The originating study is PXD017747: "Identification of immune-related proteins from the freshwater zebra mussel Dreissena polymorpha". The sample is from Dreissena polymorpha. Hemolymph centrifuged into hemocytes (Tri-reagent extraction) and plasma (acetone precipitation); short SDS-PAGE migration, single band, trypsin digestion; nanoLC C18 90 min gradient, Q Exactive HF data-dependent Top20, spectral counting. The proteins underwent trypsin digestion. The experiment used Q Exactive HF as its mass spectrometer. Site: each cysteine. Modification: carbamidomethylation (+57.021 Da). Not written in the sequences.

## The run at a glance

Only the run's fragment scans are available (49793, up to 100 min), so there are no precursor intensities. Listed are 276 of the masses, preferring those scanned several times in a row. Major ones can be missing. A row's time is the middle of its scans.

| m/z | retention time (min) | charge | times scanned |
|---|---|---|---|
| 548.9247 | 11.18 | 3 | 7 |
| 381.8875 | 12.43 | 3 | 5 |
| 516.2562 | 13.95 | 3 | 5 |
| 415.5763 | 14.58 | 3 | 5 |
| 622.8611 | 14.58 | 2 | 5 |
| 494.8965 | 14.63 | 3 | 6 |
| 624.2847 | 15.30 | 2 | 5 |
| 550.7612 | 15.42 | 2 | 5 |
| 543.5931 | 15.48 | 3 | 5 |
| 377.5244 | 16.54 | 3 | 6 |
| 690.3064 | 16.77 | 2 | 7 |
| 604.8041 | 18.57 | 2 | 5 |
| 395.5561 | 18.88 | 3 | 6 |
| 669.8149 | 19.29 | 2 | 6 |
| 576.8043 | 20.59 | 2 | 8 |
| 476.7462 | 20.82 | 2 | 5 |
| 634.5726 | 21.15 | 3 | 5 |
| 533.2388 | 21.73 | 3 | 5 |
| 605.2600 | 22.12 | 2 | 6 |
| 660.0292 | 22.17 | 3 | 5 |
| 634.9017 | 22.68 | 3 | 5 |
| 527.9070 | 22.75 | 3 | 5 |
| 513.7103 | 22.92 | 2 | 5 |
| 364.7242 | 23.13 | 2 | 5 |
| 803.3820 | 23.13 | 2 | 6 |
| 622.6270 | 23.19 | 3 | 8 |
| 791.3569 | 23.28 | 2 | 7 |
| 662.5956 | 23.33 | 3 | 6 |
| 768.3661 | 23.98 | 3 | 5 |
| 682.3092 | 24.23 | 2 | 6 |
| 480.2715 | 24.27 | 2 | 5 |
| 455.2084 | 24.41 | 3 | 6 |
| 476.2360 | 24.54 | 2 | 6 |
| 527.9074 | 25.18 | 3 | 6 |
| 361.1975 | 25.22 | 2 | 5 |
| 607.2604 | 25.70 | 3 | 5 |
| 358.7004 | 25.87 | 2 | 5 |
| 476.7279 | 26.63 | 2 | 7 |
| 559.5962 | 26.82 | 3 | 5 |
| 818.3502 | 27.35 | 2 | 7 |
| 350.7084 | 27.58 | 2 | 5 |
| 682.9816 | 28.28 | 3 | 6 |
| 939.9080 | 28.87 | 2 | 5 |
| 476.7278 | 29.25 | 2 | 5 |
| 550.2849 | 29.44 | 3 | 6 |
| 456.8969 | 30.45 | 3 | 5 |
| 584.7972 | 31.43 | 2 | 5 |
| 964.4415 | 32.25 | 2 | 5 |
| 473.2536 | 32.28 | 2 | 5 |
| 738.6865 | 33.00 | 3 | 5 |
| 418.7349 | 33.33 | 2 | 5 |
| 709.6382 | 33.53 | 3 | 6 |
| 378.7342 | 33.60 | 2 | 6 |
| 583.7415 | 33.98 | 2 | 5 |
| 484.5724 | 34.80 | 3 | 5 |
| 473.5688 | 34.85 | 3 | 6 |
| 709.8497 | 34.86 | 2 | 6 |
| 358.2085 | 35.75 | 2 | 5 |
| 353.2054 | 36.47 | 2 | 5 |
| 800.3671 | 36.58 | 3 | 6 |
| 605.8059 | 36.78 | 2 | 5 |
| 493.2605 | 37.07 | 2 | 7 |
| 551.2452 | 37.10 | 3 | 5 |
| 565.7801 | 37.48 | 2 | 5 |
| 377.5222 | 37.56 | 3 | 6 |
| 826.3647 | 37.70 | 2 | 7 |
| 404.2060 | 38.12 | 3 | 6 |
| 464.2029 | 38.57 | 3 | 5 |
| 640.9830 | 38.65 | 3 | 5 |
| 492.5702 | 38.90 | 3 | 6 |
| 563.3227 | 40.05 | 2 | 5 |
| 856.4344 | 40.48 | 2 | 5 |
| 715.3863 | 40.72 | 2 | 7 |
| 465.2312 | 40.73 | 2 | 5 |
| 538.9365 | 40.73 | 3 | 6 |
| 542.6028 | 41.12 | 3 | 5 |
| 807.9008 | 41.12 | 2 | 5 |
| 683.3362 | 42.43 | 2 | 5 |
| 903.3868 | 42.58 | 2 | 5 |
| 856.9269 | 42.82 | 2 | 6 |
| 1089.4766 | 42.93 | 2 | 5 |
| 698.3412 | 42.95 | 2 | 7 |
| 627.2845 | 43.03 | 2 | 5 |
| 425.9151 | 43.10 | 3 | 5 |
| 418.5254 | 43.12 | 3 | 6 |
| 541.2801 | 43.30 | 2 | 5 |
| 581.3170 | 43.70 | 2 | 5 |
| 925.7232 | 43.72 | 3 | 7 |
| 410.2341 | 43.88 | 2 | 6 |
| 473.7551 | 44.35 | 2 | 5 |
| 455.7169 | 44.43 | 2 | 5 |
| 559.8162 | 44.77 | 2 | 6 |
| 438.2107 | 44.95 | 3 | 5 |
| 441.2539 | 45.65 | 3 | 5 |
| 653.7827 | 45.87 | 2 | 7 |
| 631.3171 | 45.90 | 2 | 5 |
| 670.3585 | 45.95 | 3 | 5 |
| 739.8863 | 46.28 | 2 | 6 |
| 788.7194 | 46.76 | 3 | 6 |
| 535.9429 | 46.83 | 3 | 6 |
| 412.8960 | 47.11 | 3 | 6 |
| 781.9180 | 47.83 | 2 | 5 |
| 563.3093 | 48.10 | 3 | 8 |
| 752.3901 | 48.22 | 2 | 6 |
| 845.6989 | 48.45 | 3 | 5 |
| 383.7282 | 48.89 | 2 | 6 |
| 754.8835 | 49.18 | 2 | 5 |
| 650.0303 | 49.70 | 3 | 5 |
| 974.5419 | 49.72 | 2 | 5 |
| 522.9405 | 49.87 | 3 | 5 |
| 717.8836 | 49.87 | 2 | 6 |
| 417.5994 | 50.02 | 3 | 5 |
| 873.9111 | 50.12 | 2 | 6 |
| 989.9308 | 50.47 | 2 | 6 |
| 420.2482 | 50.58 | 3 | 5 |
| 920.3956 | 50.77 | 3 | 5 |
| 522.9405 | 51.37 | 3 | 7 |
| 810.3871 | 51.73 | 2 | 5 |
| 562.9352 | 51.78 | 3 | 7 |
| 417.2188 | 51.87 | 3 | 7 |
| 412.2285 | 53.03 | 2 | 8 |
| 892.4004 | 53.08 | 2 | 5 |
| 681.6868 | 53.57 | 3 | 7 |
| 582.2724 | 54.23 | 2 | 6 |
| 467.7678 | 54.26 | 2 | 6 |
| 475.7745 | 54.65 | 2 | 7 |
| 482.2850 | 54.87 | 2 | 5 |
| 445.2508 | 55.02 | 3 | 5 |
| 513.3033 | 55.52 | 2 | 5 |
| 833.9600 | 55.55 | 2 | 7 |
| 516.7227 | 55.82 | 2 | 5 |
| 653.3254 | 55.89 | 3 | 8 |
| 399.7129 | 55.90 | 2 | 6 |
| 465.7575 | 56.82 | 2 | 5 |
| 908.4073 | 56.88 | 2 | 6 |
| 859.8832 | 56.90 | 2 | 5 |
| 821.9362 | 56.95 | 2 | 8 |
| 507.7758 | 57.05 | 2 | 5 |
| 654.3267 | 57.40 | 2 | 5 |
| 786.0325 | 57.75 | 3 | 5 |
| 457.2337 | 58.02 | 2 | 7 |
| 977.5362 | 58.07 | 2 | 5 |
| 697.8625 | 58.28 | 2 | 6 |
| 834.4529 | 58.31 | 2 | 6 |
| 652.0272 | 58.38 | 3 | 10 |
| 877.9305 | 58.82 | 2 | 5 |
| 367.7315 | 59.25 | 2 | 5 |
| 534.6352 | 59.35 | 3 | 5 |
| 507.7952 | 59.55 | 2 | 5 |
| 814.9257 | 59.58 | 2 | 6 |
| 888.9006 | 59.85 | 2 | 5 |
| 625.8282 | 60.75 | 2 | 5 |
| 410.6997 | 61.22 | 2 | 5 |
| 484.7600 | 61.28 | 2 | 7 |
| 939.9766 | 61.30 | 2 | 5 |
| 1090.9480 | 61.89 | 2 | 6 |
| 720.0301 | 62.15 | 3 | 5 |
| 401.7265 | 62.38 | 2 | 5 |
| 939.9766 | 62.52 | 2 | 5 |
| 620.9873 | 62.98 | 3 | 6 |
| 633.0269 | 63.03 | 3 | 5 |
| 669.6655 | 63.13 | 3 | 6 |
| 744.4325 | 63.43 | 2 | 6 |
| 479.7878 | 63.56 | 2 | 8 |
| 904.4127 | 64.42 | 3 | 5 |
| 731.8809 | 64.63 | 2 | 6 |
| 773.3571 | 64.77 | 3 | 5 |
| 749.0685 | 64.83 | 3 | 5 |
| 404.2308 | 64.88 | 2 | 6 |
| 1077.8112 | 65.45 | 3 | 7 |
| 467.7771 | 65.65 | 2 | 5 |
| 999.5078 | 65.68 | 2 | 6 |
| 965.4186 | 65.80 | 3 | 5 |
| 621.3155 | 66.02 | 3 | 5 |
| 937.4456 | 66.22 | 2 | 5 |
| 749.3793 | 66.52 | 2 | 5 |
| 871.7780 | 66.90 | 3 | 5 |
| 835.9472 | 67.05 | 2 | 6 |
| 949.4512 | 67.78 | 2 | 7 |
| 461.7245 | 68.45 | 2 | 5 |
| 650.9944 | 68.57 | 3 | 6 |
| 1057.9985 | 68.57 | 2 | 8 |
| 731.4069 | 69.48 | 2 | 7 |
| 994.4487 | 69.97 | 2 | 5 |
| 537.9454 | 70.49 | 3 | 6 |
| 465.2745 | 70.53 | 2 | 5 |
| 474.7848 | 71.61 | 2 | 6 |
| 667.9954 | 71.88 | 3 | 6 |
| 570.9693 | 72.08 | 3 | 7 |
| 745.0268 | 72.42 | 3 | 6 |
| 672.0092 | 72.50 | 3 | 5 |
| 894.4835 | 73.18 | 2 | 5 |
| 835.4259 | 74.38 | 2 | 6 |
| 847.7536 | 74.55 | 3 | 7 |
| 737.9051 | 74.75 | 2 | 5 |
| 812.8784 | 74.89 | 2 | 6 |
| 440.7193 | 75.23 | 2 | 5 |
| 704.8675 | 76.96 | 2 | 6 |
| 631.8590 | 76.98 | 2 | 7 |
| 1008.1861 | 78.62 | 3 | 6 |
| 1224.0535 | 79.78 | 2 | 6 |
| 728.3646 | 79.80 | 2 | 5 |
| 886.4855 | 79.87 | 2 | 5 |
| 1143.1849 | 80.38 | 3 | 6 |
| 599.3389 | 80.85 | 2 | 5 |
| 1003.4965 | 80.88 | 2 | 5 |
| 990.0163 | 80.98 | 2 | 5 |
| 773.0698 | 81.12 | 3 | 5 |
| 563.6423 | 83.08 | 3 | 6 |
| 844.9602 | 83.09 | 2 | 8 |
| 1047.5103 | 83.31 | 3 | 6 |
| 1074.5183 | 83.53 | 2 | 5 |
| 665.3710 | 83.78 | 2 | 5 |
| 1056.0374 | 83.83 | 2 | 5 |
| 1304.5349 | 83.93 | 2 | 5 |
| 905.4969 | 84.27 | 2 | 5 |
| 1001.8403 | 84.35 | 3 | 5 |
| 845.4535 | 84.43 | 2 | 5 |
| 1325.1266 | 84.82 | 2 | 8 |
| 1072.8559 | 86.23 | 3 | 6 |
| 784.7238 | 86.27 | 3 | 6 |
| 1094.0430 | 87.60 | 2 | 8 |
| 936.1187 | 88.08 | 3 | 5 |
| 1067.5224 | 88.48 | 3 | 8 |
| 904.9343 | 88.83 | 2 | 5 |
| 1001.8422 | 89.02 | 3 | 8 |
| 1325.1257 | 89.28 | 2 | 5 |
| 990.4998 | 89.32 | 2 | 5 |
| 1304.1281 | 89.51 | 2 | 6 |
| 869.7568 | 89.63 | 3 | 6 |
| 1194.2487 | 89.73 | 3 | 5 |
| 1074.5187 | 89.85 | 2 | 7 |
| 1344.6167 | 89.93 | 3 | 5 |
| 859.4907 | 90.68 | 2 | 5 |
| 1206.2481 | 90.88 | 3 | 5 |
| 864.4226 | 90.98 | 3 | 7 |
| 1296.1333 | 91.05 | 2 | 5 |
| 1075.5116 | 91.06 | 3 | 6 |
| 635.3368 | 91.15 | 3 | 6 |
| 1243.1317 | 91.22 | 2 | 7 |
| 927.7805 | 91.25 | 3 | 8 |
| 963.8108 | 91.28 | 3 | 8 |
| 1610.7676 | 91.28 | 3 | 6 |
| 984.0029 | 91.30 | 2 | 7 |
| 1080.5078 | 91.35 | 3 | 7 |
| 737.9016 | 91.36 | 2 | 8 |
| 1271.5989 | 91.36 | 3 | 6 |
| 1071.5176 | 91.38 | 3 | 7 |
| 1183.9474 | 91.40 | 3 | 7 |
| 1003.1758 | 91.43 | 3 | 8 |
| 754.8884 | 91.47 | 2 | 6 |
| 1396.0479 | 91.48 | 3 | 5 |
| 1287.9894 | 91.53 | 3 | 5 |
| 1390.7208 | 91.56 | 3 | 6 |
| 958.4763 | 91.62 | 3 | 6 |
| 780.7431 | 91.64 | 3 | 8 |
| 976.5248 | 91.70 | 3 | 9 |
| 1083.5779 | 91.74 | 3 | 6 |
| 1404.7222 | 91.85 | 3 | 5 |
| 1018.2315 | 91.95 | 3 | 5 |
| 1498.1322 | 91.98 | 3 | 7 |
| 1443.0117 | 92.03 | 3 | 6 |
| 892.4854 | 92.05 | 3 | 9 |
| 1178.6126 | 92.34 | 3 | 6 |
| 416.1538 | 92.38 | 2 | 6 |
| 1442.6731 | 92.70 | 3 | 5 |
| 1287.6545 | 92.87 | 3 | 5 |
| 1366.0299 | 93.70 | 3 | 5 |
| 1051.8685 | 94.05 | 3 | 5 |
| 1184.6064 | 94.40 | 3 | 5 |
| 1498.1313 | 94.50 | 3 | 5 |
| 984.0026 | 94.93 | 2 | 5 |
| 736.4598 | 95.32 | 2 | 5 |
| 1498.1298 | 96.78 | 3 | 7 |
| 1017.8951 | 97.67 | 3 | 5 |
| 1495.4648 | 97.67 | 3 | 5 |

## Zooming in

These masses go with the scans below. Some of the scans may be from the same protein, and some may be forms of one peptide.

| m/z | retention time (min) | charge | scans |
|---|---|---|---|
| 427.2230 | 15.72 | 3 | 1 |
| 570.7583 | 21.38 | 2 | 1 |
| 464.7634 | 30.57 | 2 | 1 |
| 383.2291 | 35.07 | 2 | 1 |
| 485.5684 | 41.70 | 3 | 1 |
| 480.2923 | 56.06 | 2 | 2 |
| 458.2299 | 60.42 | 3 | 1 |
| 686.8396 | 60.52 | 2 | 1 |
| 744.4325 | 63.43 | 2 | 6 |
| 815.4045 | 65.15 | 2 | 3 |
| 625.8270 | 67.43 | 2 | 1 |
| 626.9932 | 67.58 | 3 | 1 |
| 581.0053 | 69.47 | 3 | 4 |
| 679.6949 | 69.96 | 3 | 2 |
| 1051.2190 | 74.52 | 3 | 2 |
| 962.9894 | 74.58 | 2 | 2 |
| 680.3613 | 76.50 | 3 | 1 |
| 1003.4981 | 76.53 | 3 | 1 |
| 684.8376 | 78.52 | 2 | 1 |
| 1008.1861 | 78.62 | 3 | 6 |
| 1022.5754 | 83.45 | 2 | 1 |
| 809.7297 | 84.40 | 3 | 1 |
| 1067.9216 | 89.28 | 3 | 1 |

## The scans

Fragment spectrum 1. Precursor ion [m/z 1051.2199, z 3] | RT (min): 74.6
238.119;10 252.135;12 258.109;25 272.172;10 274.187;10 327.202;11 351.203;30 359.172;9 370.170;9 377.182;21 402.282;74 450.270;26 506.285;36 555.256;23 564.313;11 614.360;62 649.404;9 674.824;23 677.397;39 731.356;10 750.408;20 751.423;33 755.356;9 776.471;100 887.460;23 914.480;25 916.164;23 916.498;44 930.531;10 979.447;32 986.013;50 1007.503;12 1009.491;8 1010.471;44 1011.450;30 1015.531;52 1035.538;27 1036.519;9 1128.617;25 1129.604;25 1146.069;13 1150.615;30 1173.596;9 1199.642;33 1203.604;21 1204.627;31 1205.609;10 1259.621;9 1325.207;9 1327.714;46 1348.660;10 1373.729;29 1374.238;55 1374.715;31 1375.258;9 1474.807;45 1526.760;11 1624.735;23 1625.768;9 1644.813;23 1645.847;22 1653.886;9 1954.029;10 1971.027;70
Matched peaks:
y3	402.28
y5	614.36
y6	751.42
y7	914.48
y8	1015.53
y9	1128.62
y10	1199.64
y12	1327.71
y14 2+	750.41
y16	1653.89
y19	1971.03
y19 2+	986.01
y20 2+	1035.54
y26 2+	1325.21
y27 2+	1373.73
b3	258.11
PPG internal	252.14
VNI internal	327.20
PPGV internal	351.20
PPGVV internal	450.27
PPGVVN internal	564.31
y27 2+ isotope	1374.24
Match: EAGFPPGVVNIVPGYGPTAGAAITYHPDVRK picked at isotope +1
Probability: 98%
Protein: Omega-crystallin (DPMN_143512, A0A9D4GGH5)

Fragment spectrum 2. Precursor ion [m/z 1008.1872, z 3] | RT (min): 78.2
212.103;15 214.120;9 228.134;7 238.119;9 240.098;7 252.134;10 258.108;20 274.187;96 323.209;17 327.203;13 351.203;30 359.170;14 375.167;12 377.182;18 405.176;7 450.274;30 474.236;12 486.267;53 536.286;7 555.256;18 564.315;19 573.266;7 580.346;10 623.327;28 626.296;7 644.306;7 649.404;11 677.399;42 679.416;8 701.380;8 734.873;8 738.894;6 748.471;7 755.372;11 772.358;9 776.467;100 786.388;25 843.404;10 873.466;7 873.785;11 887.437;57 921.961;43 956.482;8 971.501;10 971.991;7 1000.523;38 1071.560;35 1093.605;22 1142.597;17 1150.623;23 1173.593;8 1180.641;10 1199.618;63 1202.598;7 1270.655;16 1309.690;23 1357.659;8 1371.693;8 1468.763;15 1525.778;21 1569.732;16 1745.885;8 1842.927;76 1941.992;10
Matched peaks:
y2	274.19
y4	486.27
y5	623.33
y6	786.39
y7	887.44
y8	1000.52
y9	1071.56
y9 2+	536.29
y10	1142.60
y11	1199.62
y12	1270.66
y13	1371.69
y14	1468.76
y15	1525.78
y18	1842.93
y18 2+	921.96
y19	1941.99
y19 2+	971.50
y26 2+	1309.69
b3	258.11
b4	405.18
b8	755.37
b12	1180.64
b3-H2O	240.10
a4	377.18
VN internal	214.12
NI internal	228.13
PPG internal	252.13
VNI internal	327.20
PPGV internal	351.20
PGYG internal	375.17
PPGVV internal	450.27
PPGVVN internal	564.32
PGYGPT internal	573.27
PGVVNI internal	580.35
Match: EAGFPPGVVNIVPGYGPTAGAAITYHPDVR
Probability: 99%
Protein: Omega-crystallin (DPMN_143512, A0A9D4GGH5)

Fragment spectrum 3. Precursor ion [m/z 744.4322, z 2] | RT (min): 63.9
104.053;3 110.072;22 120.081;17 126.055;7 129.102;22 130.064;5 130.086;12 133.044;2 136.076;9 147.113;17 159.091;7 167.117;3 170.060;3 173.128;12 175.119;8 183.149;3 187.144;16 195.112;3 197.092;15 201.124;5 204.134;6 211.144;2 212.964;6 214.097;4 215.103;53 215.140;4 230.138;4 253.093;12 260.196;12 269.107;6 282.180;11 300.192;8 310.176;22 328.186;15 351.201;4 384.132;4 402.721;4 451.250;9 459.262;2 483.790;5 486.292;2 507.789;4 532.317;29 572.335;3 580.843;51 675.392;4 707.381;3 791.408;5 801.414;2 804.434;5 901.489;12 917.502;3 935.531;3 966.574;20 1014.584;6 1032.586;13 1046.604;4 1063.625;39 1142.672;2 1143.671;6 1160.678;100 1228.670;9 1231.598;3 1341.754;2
Matched peaks:
y1	147.11
y2	260.20
y4	486.29
y8	966.57
y8 2+	483.79
y9	1063.63
y9 2+	532.32
y10	1160.68
y10 2+	580.84
b2	215.10
b3	328.19
b11	1228.67
b12	1341.75
y1-H2O	129.10
y1-NH3	130.09
y9-NH3	1046.60
y10-H2O	1142.67
y10-NH3 2+	572.34
b2-H2O	197.09
b3-H2O	310.18
a3	300.19
PP-CO internal	167.12
LP-CO internal	183.15
TL-CO internal	187.14
PP internal	195.11
LP internal	211.14
TL internal	215.14
PPPIRN internal	675.39
PIRNPE internal	707.38
Match: [Acetyl]-ATLPPPIRNPEIK
Probability: 99%
Protein: Omega-crystallin (DPMN_143512, A0A9D4GGH5)

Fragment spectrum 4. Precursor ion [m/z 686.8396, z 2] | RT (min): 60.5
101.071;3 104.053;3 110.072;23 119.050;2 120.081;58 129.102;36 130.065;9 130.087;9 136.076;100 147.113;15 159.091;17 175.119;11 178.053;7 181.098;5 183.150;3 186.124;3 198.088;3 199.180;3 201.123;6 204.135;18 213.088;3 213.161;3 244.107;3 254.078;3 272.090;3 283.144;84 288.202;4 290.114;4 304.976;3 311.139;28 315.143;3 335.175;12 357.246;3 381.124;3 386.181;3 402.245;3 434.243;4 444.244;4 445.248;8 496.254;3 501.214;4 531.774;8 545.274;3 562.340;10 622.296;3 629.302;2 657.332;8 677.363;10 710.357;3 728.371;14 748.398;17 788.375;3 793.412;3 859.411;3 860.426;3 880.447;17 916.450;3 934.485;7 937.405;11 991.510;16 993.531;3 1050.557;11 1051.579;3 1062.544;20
Matched peaks:
y1	147.11
y2	204.14
y3	335.18
y4	434.24
y5	562.34
y6	677.36
y7	748.40
y8	934.49
y9	991.51
y9 2+	496.25
y10	1062.54
y10 2+	531.77
b2	311.14
y1-H2O	129.10
y1-NH3	130.09
y2-H2O	186.12
a2	283.14
GW internal	244.11
AGWA internal	386.18
immonium M	104.05
immonium F	120.08
immonium Y	136.08
immonium W	159.09
Match: YFAGWADKVMGK
Probability: 99%
Protein: Omega-crystallin (DPMN_143512, A0A9D4GGH5)

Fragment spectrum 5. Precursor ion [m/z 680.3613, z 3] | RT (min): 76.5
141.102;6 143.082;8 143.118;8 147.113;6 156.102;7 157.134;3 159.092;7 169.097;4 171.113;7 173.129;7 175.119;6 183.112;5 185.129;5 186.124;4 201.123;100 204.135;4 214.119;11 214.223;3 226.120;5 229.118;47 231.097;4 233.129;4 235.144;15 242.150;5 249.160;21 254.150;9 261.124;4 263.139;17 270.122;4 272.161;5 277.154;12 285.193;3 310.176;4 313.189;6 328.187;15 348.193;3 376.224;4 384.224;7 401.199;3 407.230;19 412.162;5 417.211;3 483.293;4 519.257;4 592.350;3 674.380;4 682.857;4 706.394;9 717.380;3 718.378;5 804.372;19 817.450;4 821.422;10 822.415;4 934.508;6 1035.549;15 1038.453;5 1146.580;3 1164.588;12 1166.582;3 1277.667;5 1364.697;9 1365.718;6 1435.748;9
Matched peaks:
y1	147.11
y2	310.18
y3	407.23
y5	592.35
y6	706.39
y7	821.42
y8	934.51
y9	1035.55
y10	1164.59
y11	1277.67
y12	1364.70
y12 2+	682.86
y13	1435.75
y13 2+	718.38
b2	229.12
b3	328.19
y10-H2O	1146.58
a2	201.12
IA-CO internal	157.13
IA internal	185.13
GK internal	186.12
ET internal	231.10
PY-CO internal	233.13
VY-CO internal	235.14
YI-CO internal	249.16
IAS-H2O internal	254.15
PY internal	261.12
VY internal	263.14
IAS internal	272.16
YI internal	277.15
YIA internal	348.19
IVY internal	376.22
Match: DIVYIASLETLDNGKPYK
Probability: 99%
Protein: Omega-crystallin (DPMN_143512, A0A9D4GGH5)

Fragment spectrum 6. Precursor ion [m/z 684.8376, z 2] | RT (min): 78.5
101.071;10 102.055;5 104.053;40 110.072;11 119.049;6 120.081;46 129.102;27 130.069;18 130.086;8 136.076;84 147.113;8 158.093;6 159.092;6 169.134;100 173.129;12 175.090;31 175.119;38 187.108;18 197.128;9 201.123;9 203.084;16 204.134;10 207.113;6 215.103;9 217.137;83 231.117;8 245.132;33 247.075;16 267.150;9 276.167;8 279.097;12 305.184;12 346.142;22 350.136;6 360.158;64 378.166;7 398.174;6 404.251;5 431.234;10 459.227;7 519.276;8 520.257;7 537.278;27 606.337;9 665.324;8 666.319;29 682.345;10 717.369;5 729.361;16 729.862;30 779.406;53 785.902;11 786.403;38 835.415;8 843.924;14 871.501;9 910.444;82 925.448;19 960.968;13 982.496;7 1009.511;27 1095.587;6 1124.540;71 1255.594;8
Matched peaks:
y1	175.12
y2	276.17
y4	537.28
y5	666.32
y6	779.41
y7	910.44
y8	1009.51
y9	1124.54
b2	245.13
b3	360.16
b4	459.23
y1-NH3	158.09
a2	217.14
a4	431.23
DV-CO internal	187.11
DV internal	215.10
VM internal	231.12
MD internal	247.08
MDV internal	346.14
immonium E	102.06
immonium M	104.05
immonium F	120.08
Match: LMDVMLENFTR
Probability: 99%
Protein: Phosphotransferase (DPMN_066707, A0A9D3YXX0)

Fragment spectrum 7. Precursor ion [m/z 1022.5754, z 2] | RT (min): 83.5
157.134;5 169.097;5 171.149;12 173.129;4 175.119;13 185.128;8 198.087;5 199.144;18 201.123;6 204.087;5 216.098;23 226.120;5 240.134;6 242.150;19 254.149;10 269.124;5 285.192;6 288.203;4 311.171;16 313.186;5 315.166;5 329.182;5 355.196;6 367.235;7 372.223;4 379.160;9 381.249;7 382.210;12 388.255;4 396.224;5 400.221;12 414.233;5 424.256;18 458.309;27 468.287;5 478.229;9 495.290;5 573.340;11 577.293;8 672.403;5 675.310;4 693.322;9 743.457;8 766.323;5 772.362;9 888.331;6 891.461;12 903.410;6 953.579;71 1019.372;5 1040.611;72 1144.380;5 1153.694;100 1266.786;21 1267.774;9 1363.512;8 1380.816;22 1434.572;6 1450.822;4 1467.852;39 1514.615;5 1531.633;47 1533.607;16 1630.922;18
Matched peaks:
y1	175.12
y2	288.20
y4	458.31
y5	573.34
y6	672.40
y9	953.58
y10	1040.61
y11	1153.69
y12	1266.79
y13	1380.82
y14	1467.85
y15	1630.92
b2	199.14
b4	414.23
b5	577.29
b8	891.46
y9-H2O 2+	468.29
y14-NH3	1450.82
b4-H2O	396.22
a2	171.15
IA-CO internal	157.13
LS-CO internal	173.13
IA internal	185.13
SQ-H2O internal	198.09
LS internal	201.12
SQ internal	216.10
VSQ internal	315.17
SQY internal	379.16
PIAV internal	381.25
VSQY internal	478.23
Match: VVSQYSNILSPIAVDAVLR
Probability: 99%
Protein: T-complex protein 1 subunit delta (DPMN_101754, A0A9D4LKH8)

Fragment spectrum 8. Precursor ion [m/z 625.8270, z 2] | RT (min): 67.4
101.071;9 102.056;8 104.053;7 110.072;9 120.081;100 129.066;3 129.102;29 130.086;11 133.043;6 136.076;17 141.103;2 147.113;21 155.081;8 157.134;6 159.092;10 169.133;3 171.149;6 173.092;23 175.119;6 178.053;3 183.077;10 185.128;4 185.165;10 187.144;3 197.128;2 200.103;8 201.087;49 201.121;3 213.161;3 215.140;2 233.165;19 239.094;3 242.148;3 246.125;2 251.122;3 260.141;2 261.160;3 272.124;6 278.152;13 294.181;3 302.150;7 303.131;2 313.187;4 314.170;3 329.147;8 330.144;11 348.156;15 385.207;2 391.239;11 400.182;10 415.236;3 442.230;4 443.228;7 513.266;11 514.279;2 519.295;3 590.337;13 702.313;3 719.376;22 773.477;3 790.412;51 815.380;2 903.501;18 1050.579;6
Matched peaks:
y1	147.11
y2	278.15
y3	391.24
y4	519.30
y5	590.34
y6	719.38
y7	790.41
y8	903.50
y9	1050.58
b2	201.09
b3	348.16
y1-H2O	129.10
y1-NH3	130.09
y2-H2O	260.14
b2-H2O	183.08
b3-H2O	330.14
b4-H2O	443.23
a1	102.06
a2	173.09
LA-CO internal	157.13
LA internal	185.13
AQ internal	200.10
FL-CO internal	233.17
FL internal	261.16
AEA internal	272.12
AQI internal	313.19
LAE internal	314.17
EAQ internal	329.15
LAEA internal	385.21
AEAQ internal	400.18
EAQI internal	442.23
immonium Q	101.07
immonium M	104.05
immonium F	120.08
Match: EAFLAEAQIMK
Probability: 99%
Protein: Tyrosine-protein kinase (DPMN_083913, A0A9D3Y9P6)

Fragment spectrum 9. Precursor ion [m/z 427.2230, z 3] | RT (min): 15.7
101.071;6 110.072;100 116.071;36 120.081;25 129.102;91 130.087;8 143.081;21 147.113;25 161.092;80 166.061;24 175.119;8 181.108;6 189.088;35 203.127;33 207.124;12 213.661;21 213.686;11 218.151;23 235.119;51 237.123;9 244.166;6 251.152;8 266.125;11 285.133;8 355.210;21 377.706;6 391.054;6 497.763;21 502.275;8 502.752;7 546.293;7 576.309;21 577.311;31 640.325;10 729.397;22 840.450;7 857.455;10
Matched peaks:
y1	147.11
y2	218.15
y3	355.21
y4	502.28
y6	729.40
y7	857.46
y8 2+	497.76
y9 2+	546.29
b2	189.09
y1-H2O	129.10
y1-NH3	130.09
a2	161.09
PH-CO internal	207.12
PH internal	235.12
HQ internal	266.13
FH internal	285.13
immonium Q	101.07
immonium H	110.07
immonium F	120.08
Match: TSPHQVQFHAK
Probability: 99%
Protein: Uncharacterized protein (DPMN_029311, A0A9D4RH05)

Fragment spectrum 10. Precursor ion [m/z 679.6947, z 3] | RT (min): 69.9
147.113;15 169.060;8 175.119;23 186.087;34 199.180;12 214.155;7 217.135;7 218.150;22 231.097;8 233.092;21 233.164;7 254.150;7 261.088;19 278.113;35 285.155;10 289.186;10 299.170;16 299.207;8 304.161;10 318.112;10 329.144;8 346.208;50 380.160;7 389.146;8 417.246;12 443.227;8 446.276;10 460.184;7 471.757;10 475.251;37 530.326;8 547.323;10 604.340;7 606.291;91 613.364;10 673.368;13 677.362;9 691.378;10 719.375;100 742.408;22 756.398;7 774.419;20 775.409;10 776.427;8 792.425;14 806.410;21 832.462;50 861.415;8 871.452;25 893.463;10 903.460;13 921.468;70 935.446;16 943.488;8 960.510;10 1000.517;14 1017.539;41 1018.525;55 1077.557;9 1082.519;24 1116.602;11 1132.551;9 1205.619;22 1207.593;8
Matched peaks:
y1	147.11
y2	218.15
y3	289.19
y4	346.21
y5	475.25
y6	606.29
y7	719.38
y8	832.46
y9	960.51
y10	1017.54
y11	1116.60
b3	299.21
b4	446.28
b5	547.32
b6	604.34
b7	691.38
b8	792.43
b9	921.47
b11	1077.56
b12	1205.62
y9-NH3	943.49
y9-H2O 2+	471.76
y10-NH3	1000.52
b7-H2O	673.37
b8-H2O	774.42
b9-H2O	903.46
GQ internal	186.09
TE internal	231.10
ME internal	261.09
VGQ internal	285.16
GQL internal	299.17
MEG internal	318.11
EGAA internal	329.14
MEGA internal	389.15
Match: KVAFTGSTEVGQLIMEGAAK
Probability: 99%
Protein: Omega-crystallin (DPMN_143512, A0A9D4GGH5)

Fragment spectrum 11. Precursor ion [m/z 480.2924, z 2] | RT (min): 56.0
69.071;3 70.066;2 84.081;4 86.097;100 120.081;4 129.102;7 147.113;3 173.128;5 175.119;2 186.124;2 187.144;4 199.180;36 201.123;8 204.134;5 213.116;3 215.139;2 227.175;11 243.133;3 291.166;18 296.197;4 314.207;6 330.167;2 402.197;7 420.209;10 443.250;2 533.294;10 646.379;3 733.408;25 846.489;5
Matched peaks:
y1	147.11
y2	204.13
y3	291.17
y4	420.21
y5	533.29
y6	646.38
y7	733.41
y8	846.49
b2	227.18
b3	314.21
y1-H2O	129.10
y2-H2O	186.12
y4-H2O	402.20
b3-H2O	296.20
a2	199.18
LS-CO internal	173.13
LS internal	201.12
IE-CO internal	215.14
IE internal	243.13
IES internal	330.17
SLIE internal	443.25
immonium K-NH3	84.08
immonium L/I	86.10
Match: ILSLIESGK
Probability: 99%
Protein: Omega-crystallin (DPMN_143512, A0A9D4GGH5)

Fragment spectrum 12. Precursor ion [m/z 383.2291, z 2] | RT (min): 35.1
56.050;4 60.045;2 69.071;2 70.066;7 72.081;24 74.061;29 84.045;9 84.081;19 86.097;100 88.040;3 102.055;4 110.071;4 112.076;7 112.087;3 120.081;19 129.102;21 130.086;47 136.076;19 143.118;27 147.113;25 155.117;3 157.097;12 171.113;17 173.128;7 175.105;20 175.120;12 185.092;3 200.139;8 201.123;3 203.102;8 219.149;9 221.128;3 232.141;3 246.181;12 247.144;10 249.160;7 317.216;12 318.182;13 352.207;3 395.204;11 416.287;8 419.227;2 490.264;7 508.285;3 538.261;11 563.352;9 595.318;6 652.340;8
Matched peaks:
y1	147.11
y2	246.18
y3	317.22
y4	416.29
y5	563.35
b2	203.10
y1-H2O	129.10
y1-NH3	130.09
b2-H2O	185.09
a1	74.06
a2	175.11
FVA internal	318.18
TFVA internal	419.23
immonium V	72.08
immonium K-NH3	84.08
immonium F	120.08
Match: TTFVAVK
Probability: 99%
Protein: Tyrosine-protein kinase (DPMN_083913, A0A9D3Y9P6)

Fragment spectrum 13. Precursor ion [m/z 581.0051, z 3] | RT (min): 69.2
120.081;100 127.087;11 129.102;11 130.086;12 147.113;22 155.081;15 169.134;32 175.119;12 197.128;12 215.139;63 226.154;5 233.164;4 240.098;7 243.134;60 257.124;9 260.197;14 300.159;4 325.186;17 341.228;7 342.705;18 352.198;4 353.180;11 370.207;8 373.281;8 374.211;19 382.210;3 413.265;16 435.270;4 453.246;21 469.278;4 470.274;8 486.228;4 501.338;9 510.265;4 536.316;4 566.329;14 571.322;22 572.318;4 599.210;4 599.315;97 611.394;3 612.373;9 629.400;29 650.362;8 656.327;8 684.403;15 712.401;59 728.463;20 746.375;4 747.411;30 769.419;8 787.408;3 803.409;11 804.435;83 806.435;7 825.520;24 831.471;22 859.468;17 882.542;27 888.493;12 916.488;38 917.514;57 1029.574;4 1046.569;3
Matched peaks:
y1	147.11
y2	260.20
y3	373.28
y4	501.34
y5	629.40
y6	728.46
y7	825.52
y7 2+	413.27
y8	882.54
b3	341.23
b4	470.27
b5	599.32
b5 2+	300.16
b6	712.40
b7	859.47
b8	916.49
y1-H2O	129.10
y1-NH3	130.09
y5-NH3	612.37
b4-NH3	453.25
a5	571.32
a6	684.40
a7	831.47
a8	888.49
GP-CO internal	127.09
GP internal	155.08
PV-CO internal	169.13
PV internal	197.13
EI-CO internal	215.14
EI internal	243.13
QQ internal	257.12
PVQ internal	325.19
QQI internal	370.21
GPVQ internal	382.21
VQQI internal	469.28
AREE internal	486.23
PVQQI internal	566.33
immonium F	120.08
Match: IAREEIFGPVQQIIK
Probability: 99%
Protein: Omega-crystallin (DPMN_143512, A0A9D4GGH5)

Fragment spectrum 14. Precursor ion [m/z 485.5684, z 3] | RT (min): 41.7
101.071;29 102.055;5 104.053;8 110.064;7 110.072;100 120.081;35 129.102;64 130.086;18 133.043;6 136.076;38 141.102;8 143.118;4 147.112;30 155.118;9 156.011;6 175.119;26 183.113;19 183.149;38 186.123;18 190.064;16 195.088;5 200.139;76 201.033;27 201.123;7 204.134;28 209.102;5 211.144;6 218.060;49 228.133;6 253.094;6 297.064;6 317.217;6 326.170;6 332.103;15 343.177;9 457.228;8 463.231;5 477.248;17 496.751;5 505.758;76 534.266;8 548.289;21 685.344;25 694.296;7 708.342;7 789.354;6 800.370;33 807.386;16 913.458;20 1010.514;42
Matched peaks:
y1	147.11
y2	204.13
y3	317.22
y4	477.25
y5	548.29
y6	685.34
y6 2+	343.18
y7	800.37
y8	913.46
y8 2+	457.23
y9	1010.51
y9 2+	505.76
b2	218.06
b3	332.10
y1-H2O	129.10
y1-NH3	130.09
y2-H2O	186.12
y9-H2O 2+	496.75
a2	190.06
IP-CO internal	183.15
NI-CO internal	200.14
HA internal	209.10
IP internal	211.14
NI internal	228.13
DH internal	253.09
PLD internal	326.17
PLDH internal	463.23
PLDHA internal	534.27
PLDHAC internal	694.30
immonium H	110.07
immonium C(cam)	133.04
Match: GCNIPLDHACLGK
Probability: 99%
Protein: Uncharacterized protein (DPMN_029311, A0A9D4RH05)

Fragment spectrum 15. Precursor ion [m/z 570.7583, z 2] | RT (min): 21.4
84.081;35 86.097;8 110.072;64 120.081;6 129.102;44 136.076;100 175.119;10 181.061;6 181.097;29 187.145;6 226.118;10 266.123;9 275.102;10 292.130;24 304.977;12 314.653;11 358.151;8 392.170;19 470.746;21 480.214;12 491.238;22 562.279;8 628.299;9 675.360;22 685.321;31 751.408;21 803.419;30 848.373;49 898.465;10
Matched peaks: no assignments
Match: not identified

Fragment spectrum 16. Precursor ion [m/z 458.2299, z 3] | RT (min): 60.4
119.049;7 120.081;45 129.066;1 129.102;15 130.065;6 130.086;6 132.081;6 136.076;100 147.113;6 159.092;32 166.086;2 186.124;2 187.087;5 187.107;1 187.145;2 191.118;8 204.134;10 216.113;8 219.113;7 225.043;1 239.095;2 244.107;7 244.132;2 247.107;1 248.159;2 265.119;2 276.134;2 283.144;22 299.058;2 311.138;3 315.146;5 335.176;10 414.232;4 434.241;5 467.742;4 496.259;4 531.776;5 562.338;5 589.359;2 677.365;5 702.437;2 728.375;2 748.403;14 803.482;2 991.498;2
The same neutral mass as scan 4, in a different charge state and at about the same time. Recurring here: scan 4's y3, y4, y5, y6, y7, y9, y9 2+ and y10 2+.
Matched peaks:
y1	147.11
y2	204.13
y3	335.18
y4	434.24
y5	562.34
y6	677.37
y7	748.40
y8 2+	467.74
y9	991.50
y9 2+	496.26
y10 2+	531.78
b2	311.14
y1-H2O	129.10
y1-NH3	130.09
y2-H2O	186.12
y2-NH3	187.11
a2	283.14
AG internal	129.07
FA-CO internal	191.12
GW-CO internal	216.11
FA internal	219.11
GW internal	244.11
FAG internal	276.13
AGW internal	315.15
ADKV internal	414.23
immonium F	120.08
immonium Y	136.08
immonium W	159.09
Match: YFAGWADKVMGK
Probability: 99%
Protein: Omega-crystallin (DPMN_143512, A0A9D4GGH5)

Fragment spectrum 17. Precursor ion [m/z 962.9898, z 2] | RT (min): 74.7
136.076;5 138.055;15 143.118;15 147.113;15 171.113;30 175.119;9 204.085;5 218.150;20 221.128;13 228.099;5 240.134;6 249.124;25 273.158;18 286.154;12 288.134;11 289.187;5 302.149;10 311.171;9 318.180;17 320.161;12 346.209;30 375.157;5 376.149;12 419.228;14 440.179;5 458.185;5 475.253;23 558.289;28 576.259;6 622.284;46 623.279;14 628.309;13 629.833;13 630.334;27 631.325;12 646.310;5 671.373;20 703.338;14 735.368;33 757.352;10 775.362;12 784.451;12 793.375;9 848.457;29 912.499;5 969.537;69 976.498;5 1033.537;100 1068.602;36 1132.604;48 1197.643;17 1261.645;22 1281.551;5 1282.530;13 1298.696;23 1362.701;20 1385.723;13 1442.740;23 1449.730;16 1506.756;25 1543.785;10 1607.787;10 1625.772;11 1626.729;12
Against scan 10, the neutral mass is about 112.10 Da lighter. The peaks in common include that scan's y1, y2, y3, y4 and y5.
Matched peaks:
y1	147.11
y2	218.15
y3	289.19
y4	346.21
y5	475.25
y6	622.28
y7	735.37
y8	848.46
y9	976.50
y10	1033.54
y11	1132.60
y12	1261.65
y12 2+	631.33
y13	1362.70
y14	1449.73
y15	1506.76
y16	1607.79
b2	171.11
b3	318.18
b4	419.23
b8	793.38
y7-CH4SO	671.37
y8-CH4SO	784.45
y10-CH4SO	969.54
y11-CH4SO	1068.60
y11-NH3 2+	558.29
y12-CH4SO	1197.64
y13-CH4SO	1298.70
y14-CH4SO	1385.72
y15-CH4SO	1442.74
b7-H2O	646.31
b8-H2O	775.36
a2	143.12
FT-CO internal	221.13
FT internal	249.12
AFT-H2O internal	302.15
AFT internal	320.16
Match: VAFTGSTEVGQLIM[Oxidation]EGAAK
Probability: 99%
Protein: Omega-crystallin (DPMN_143512, A0A9D4GGH5)

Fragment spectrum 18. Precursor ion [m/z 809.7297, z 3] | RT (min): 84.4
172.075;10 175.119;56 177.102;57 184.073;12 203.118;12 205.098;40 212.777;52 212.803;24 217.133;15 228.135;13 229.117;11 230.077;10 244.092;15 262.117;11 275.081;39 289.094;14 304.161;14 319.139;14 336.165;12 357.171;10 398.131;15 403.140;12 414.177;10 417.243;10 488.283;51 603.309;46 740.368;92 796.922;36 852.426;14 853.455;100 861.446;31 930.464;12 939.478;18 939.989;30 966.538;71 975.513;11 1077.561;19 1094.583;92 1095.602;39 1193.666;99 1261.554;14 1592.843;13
Matched peaks:
y1	175.12
y2	304.16
y3	417.24
y4	488.28
y5	603.31
y6	740.37
y7	853.46
y8	966.54
y9	1094.58
y10	1193.67
y14	1592.84
y14 2+	796.92
y15 2+	861.45
y17 2+	939.48
b2	205.10
b3	319.14
y9-NH3	1077.56
a2	177.10
VQ internal	228.14
VE internal	229.12
ND internal	230.08
FN internal	262.12
NC internal	275.08
CAG internal	289.09
NCAG internal	403.14
Match: GFNCAGVEGNDIVQLLHDAIER
Probability: 99%
Protein: Phosphotransferase (DPMN_066707, A0A9D3YXX0)

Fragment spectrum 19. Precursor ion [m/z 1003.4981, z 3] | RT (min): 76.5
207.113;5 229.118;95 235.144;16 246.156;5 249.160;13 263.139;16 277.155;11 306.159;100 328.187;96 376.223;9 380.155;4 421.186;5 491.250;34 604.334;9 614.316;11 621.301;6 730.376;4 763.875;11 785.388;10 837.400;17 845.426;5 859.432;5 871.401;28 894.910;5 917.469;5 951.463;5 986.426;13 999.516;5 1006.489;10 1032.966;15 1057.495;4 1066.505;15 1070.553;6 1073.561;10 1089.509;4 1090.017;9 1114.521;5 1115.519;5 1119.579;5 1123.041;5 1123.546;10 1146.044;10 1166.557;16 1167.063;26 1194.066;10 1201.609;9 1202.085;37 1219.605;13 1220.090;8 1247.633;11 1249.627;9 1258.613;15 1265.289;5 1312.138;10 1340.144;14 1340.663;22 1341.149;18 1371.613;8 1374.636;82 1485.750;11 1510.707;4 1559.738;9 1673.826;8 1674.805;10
Matched peaks:
y2	306.16
y3	421.19
y5	621.30
y7	871.40
y8	986.43
y9	1114.52
y11	1374.64
y13	1559.74
y14 2+	837.40
y15 2+	894.91
y16 2+	951.46
y18 2+	1066.51
y19 2+	1123.04
y20 2+	1166.56
y21 2+	1202.09
y22 2+	1258.61
y23 2+	1340.14
b2	229.12
b3	328.19
b4	491.25
b5	604.33
y18-H2O 2+	1057.50
y22-H2O 2+	1249.63
VY-CO internal	235.14
YI-CO internal	249.16
VY internal	263.14
YI internal	277.16
IVY internal	376.22
y9 isotope	1115.52
y19 2+ isotope	1123.55
y20 2+ isotope	1167.06
Match: DIVYIASLETLDNGKPYKDSYTVDMR picked at isotope +2
Probability: 99%
Protein: Omega-crystallin (DPMN_143512, A0A9D4GGH5)

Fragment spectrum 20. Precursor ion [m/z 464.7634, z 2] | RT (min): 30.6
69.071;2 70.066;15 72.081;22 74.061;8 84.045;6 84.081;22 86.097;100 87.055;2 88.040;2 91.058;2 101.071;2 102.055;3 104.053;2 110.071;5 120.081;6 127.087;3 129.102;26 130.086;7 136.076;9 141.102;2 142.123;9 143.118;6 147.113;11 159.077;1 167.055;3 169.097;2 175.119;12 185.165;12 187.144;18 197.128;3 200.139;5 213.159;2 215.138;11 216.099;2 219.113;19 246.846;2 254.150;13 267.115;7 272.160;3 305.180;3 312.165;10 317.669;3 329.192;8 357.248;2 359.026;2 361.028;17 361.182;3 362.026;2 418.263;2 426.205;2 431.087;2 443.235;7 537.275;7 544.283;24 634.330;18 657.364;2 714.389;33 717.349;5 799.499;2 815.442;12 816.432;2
Matched peaks:
y1	175.12
y3	329.19
y4	443.24
y5	544.28
y6	657.36
y7	714.39
y8	815.44
b2	215.14
b3	272.16
y3-NH3	312.17
y4-NH3	426.21
b2-H2O	197.13
b3-H2O	254.15
a2	187.14
TG internal	159.08
TN internal	216.10
immonium P	70.07
immonium T	74.06
immonium L/I	86.10
immonium N	87.06
Match: ITGITNPGR
Probability: 99%
Protein: T-complex protein 1 subunit delta (DPMN_101754, A0A9D4LKH8)

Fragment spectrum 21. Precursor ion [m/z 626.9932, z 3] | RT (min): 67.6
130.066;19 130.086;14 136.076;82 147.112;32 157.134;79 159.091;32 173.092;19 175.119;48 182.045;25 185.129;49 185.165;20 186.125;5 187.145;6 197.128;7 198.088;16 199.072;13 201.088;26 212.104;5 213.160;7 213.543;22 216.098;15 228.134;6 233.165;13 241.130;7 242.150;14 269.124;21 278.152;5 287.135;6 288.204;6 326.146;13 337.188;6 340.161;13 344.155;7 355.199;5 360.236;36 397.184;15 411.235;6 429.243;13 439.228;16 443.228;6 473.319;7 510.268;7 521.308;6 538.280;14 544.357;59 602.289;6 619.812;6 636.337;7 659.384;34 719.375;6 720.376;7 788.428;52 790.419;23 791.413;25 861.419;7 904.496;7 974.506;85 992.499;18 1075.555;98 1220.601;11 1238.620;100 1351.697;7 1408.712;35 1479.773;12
Matched peaks:
y1	175.12
y3	360.24
y4	473.32
y5	544.36
y6	659.38
y7	788.43
y8	974.51
y9	1075.56
y9 2+	538.28
y10	1238.62
y10 2+	619.81
y11	1351.70
y12	1408.71
y13	1479.77
b2	185.13
b3	242.15
b12	1220.60
b7-H2O	510.27
a2	157.13
TA internal	173.09
GK internal	186.13
GGT-H2O internal	198.09
GGT internal	216.10
AGGT internal	287.14
immonium Y	136.08
immonium W	159.09
Match: IAGGTAGLYTWEDAIGKR
Probability: 99%
Protein: Uncharacterized protein (DPMN_029311, A0A9D4RH05)

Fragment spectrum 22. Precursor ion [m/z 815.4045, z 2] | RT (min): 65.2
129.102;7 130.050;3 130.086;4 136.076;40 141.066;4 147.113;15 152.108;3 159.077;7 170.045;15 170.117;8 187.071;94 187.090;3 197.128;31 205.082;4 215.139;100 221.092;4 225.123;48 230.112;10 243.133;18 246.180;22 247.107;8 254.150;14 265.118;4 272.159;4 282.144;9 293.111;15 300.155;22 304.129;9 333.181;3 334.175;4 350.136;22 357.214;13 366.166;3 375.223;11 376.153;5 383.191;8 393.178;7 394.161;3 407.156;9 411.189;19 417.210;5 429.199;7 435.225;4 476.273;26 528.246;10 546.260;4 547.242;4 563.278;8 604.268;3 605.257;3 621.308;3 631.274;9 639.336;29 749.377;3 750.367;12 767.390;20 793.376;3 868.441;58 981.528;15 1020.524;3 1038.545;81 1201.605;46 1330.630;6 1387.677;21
Matched peaks:
y1	147.11
y2	246.18
y3	375.22
y4	476.27
y5	639.34
y6	767.39
y7	868.44
y8	981.53
y9	1038.55
y10	1201.61
y11	1330.63
y12	1387.68
b2	243.13
b3	300.16
b4	429.20
y1-H2O	129.10
y1-NH3	130.09
y3-H2O	357.21
y6-H2O	749.38
y6-NH3	750.37
y9-H2O	1020.52
b2-H2O	225.12
b3-H2O	282.14
b4-H2O	411.19
b6-H2O	631.27
a2	215.14
a3	272.16
GE-CO internal	159.08
GE internal	187.07
YG internal	221.09
TQ internal	230.11
YT-H2O internal	247.11
YT internal	265.12
EY internal	293.11
YGL internal	334.18
GEY internal	350.14
TQY internal	393.18
YTE internal	394.16
GEYG internal	407.16
YGLT internal	435.23
immonium Y	136.08
Match: ELGEYGLTQYTEVK
Probability: 99%
Protein: Omega-crystallin (DPMN_143512, A0A9D4GGH5)

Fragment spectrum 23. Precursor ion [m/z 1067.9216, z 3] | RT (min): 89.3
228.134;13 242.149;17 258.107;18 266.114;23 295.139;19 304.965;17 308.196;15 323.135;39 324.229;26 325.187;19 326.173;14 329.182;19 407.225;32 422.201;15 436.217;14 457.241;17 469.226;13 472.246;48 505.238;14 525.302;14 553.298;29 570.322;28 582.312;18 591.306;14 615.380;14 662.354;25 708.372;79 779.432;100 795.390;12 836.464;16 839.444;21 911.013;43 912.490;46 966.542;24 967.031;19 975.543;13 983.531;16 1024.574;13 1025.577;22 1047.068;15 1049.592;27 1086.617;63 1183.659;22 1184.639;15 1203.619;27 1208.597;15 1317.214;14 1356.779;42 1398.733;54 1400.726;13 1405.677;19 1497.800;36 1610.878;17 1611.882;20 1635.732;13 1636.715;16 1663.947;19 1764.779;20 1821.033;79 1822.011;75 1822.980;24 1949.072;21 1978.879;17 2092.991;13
Matched peaks:
y5	591.31
y6	662.35
y8	912.49
y9	1025.58
y11	1183.66
y13	1398.73
y14	1497.80
y15	1610.88
y17	1821.03
y17 2+	911.01
y18	1949.07
y19 2+	1024.57
b3	242.15
b5	457.24
b6	570.32
y18-NH3 2+	966.54
b4-H2O	325.19
b6-NH3	553.30
PLL internal	324.23
ITN internal	329.18
y15 isotope	1611.88
Match: GAITNILEENVVQPLLVSQSAIHLASETVR
Probability: 90%
Protein: T-complex protein 1 subunit delta (DPMN_101754, A0A9D4LKH8)
Likely interfering peptide: EGPGLSMNPLLLTLEDDSDGYFKPGFPYK [z=3] - y6 708.37, y7 836.46, y8 983.53, y10 1203.62, y12 1405.68, y14 1635.73, y15 1764.78

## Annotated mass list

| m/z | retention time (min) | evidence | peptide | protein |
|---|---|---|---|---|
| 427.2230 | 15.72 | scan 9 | TSPHQVQFHAK | Uncharacterized protein (A0A9D4RH05) |
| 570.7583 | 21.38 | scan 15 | unknown | - |
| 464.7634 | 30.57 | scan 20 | ITGITNPGR | T-complex protein 1 subunit delta (A0A9D4LKH8) |
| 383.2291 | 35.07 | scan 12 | TTFVAVK | Tyrosine-protein kinase (A0A9D3Y9P6) |
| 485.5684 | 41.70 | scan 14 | GCNIPLDHACLGK | Uncharacterized protein (A0A9D4RH05) |
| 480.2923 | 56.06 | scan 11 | ILSLIESGK | Omega-crystallin (A0A9D4GGH5) |
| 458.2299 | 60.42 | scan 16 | YFAGWADKVMGK | Omega-crystallin (A0A9D4GGH5) |
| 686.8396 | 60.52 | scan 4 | YFAGWADKVMGK | Omega-crystallin (A0A9D4GGH5) |
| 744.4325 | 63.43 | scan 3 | [Acetyl]-ATLPPPIRNPEIK | Omega-crystallin (A0A9D4GGH5) |
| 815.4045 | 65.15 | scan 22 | ELGEYGLTQYTEVK | Omega-crystallin (A0A9D4GGH5) |
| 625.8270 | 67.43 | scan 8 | EAFLAEAQIMK | Tyrosine-protein kinase (A0A9D3Y9P6) |
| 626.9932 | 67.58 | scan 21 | IAGGTAGLYTWEDAIGKR | Uncharacterized protein (A0A9D4RH05) |
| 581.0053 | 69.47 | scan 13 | IAREEIFGPVQQIIK | Omega-crystallin (A0A9D4GGH5) |
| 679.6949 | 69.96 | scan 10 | KVAFTGSTEVGQLIMEGAAK | Omega-crystallin (A0A9D4GGH5) |
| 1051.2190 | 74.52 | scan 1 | EAGFPPGVVNIVPGYGPTAGAAITYHPDVRK picked at isotope +1 | Omega-crystallin (A0A9D4GGH5) |
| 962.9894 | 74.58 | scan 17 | VAFTGSTEVGQLIM[Oxidation]EGAAK | Omega-crystallin (A0A9D4GGH5) |
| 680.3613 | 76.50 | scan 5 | DIVYIASLETLDNGKPYK | Omega-crystallin (A0A9D4GGH5) |
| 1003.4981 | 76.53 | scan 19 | DIVYIASLETLDNGKPYKDSYTVDMR picked at isotope +2 | Omega-crystallin (A0A9D4GGH5) |
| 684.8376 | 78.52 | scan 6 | LMDVMLENFTR | Phosphotransferase (A0A9D3YXX0) |
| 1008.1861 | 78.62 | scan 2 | EAGFPPGVVNIVPGYGPTAGAAITYHPDVR | Omega-crystallin (A0A9D4GGH5) |
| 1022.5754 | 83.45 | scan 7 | VVSQYSNILSPIAVDAVLR | T-complex protein 1 subunit delta (A0A9D4LKH8) |
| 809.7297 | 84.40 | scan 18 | GFNCAGVEGNDIVQLLHDAIER | Phosphotransferase (A0A9D3YXX0) |
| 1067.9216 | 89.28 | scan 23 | GAITNILEENVVQPLLVSQSAIHLASETVR | T-complex protein 1 subunit delta (A0A9D4LKH8) |

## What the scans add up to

- Scans 1, 2, 3, 4, 5, 10, 11, 13, 16, 17, 19 and 22: 11 peptides of Omega-crystallin (DPMN_143512, A0A9D4GGH5). These scans cover residues 2-14, 94-119, 127-138, 206-255, 349-357, 391-405 and 472-485 of its 495 residues.
- Scans 6 and 18: 2 peptides of Phosphotransferase (DPMN_066707, A0A9D3YXX0). These scans cover residues 73-83 and 205-226 of its 378 residues.
- Scans 7, 20 and 23: 3 peptides of T-complex protein 1 subunit delta (DPMN_101754, A0A9D4LKH8). These scans cover residues 271-289, 472-480 and 594-623 of its 635 residues.
- Scans 8 and 12: 2 peptides of Tyrosine-protein kinase (DPMN_083913, A0A9D3Y9P6). These scans cover residues 272-278 and 288-298 of its 486 residues.
- Scans 9, 14 and 21: 3 peptides of Uncharacterized protein (DPMN_029311, A0A9D4RH05). These scans cover residues 60-72, 396-413 and 590-600 of its 1128 residues.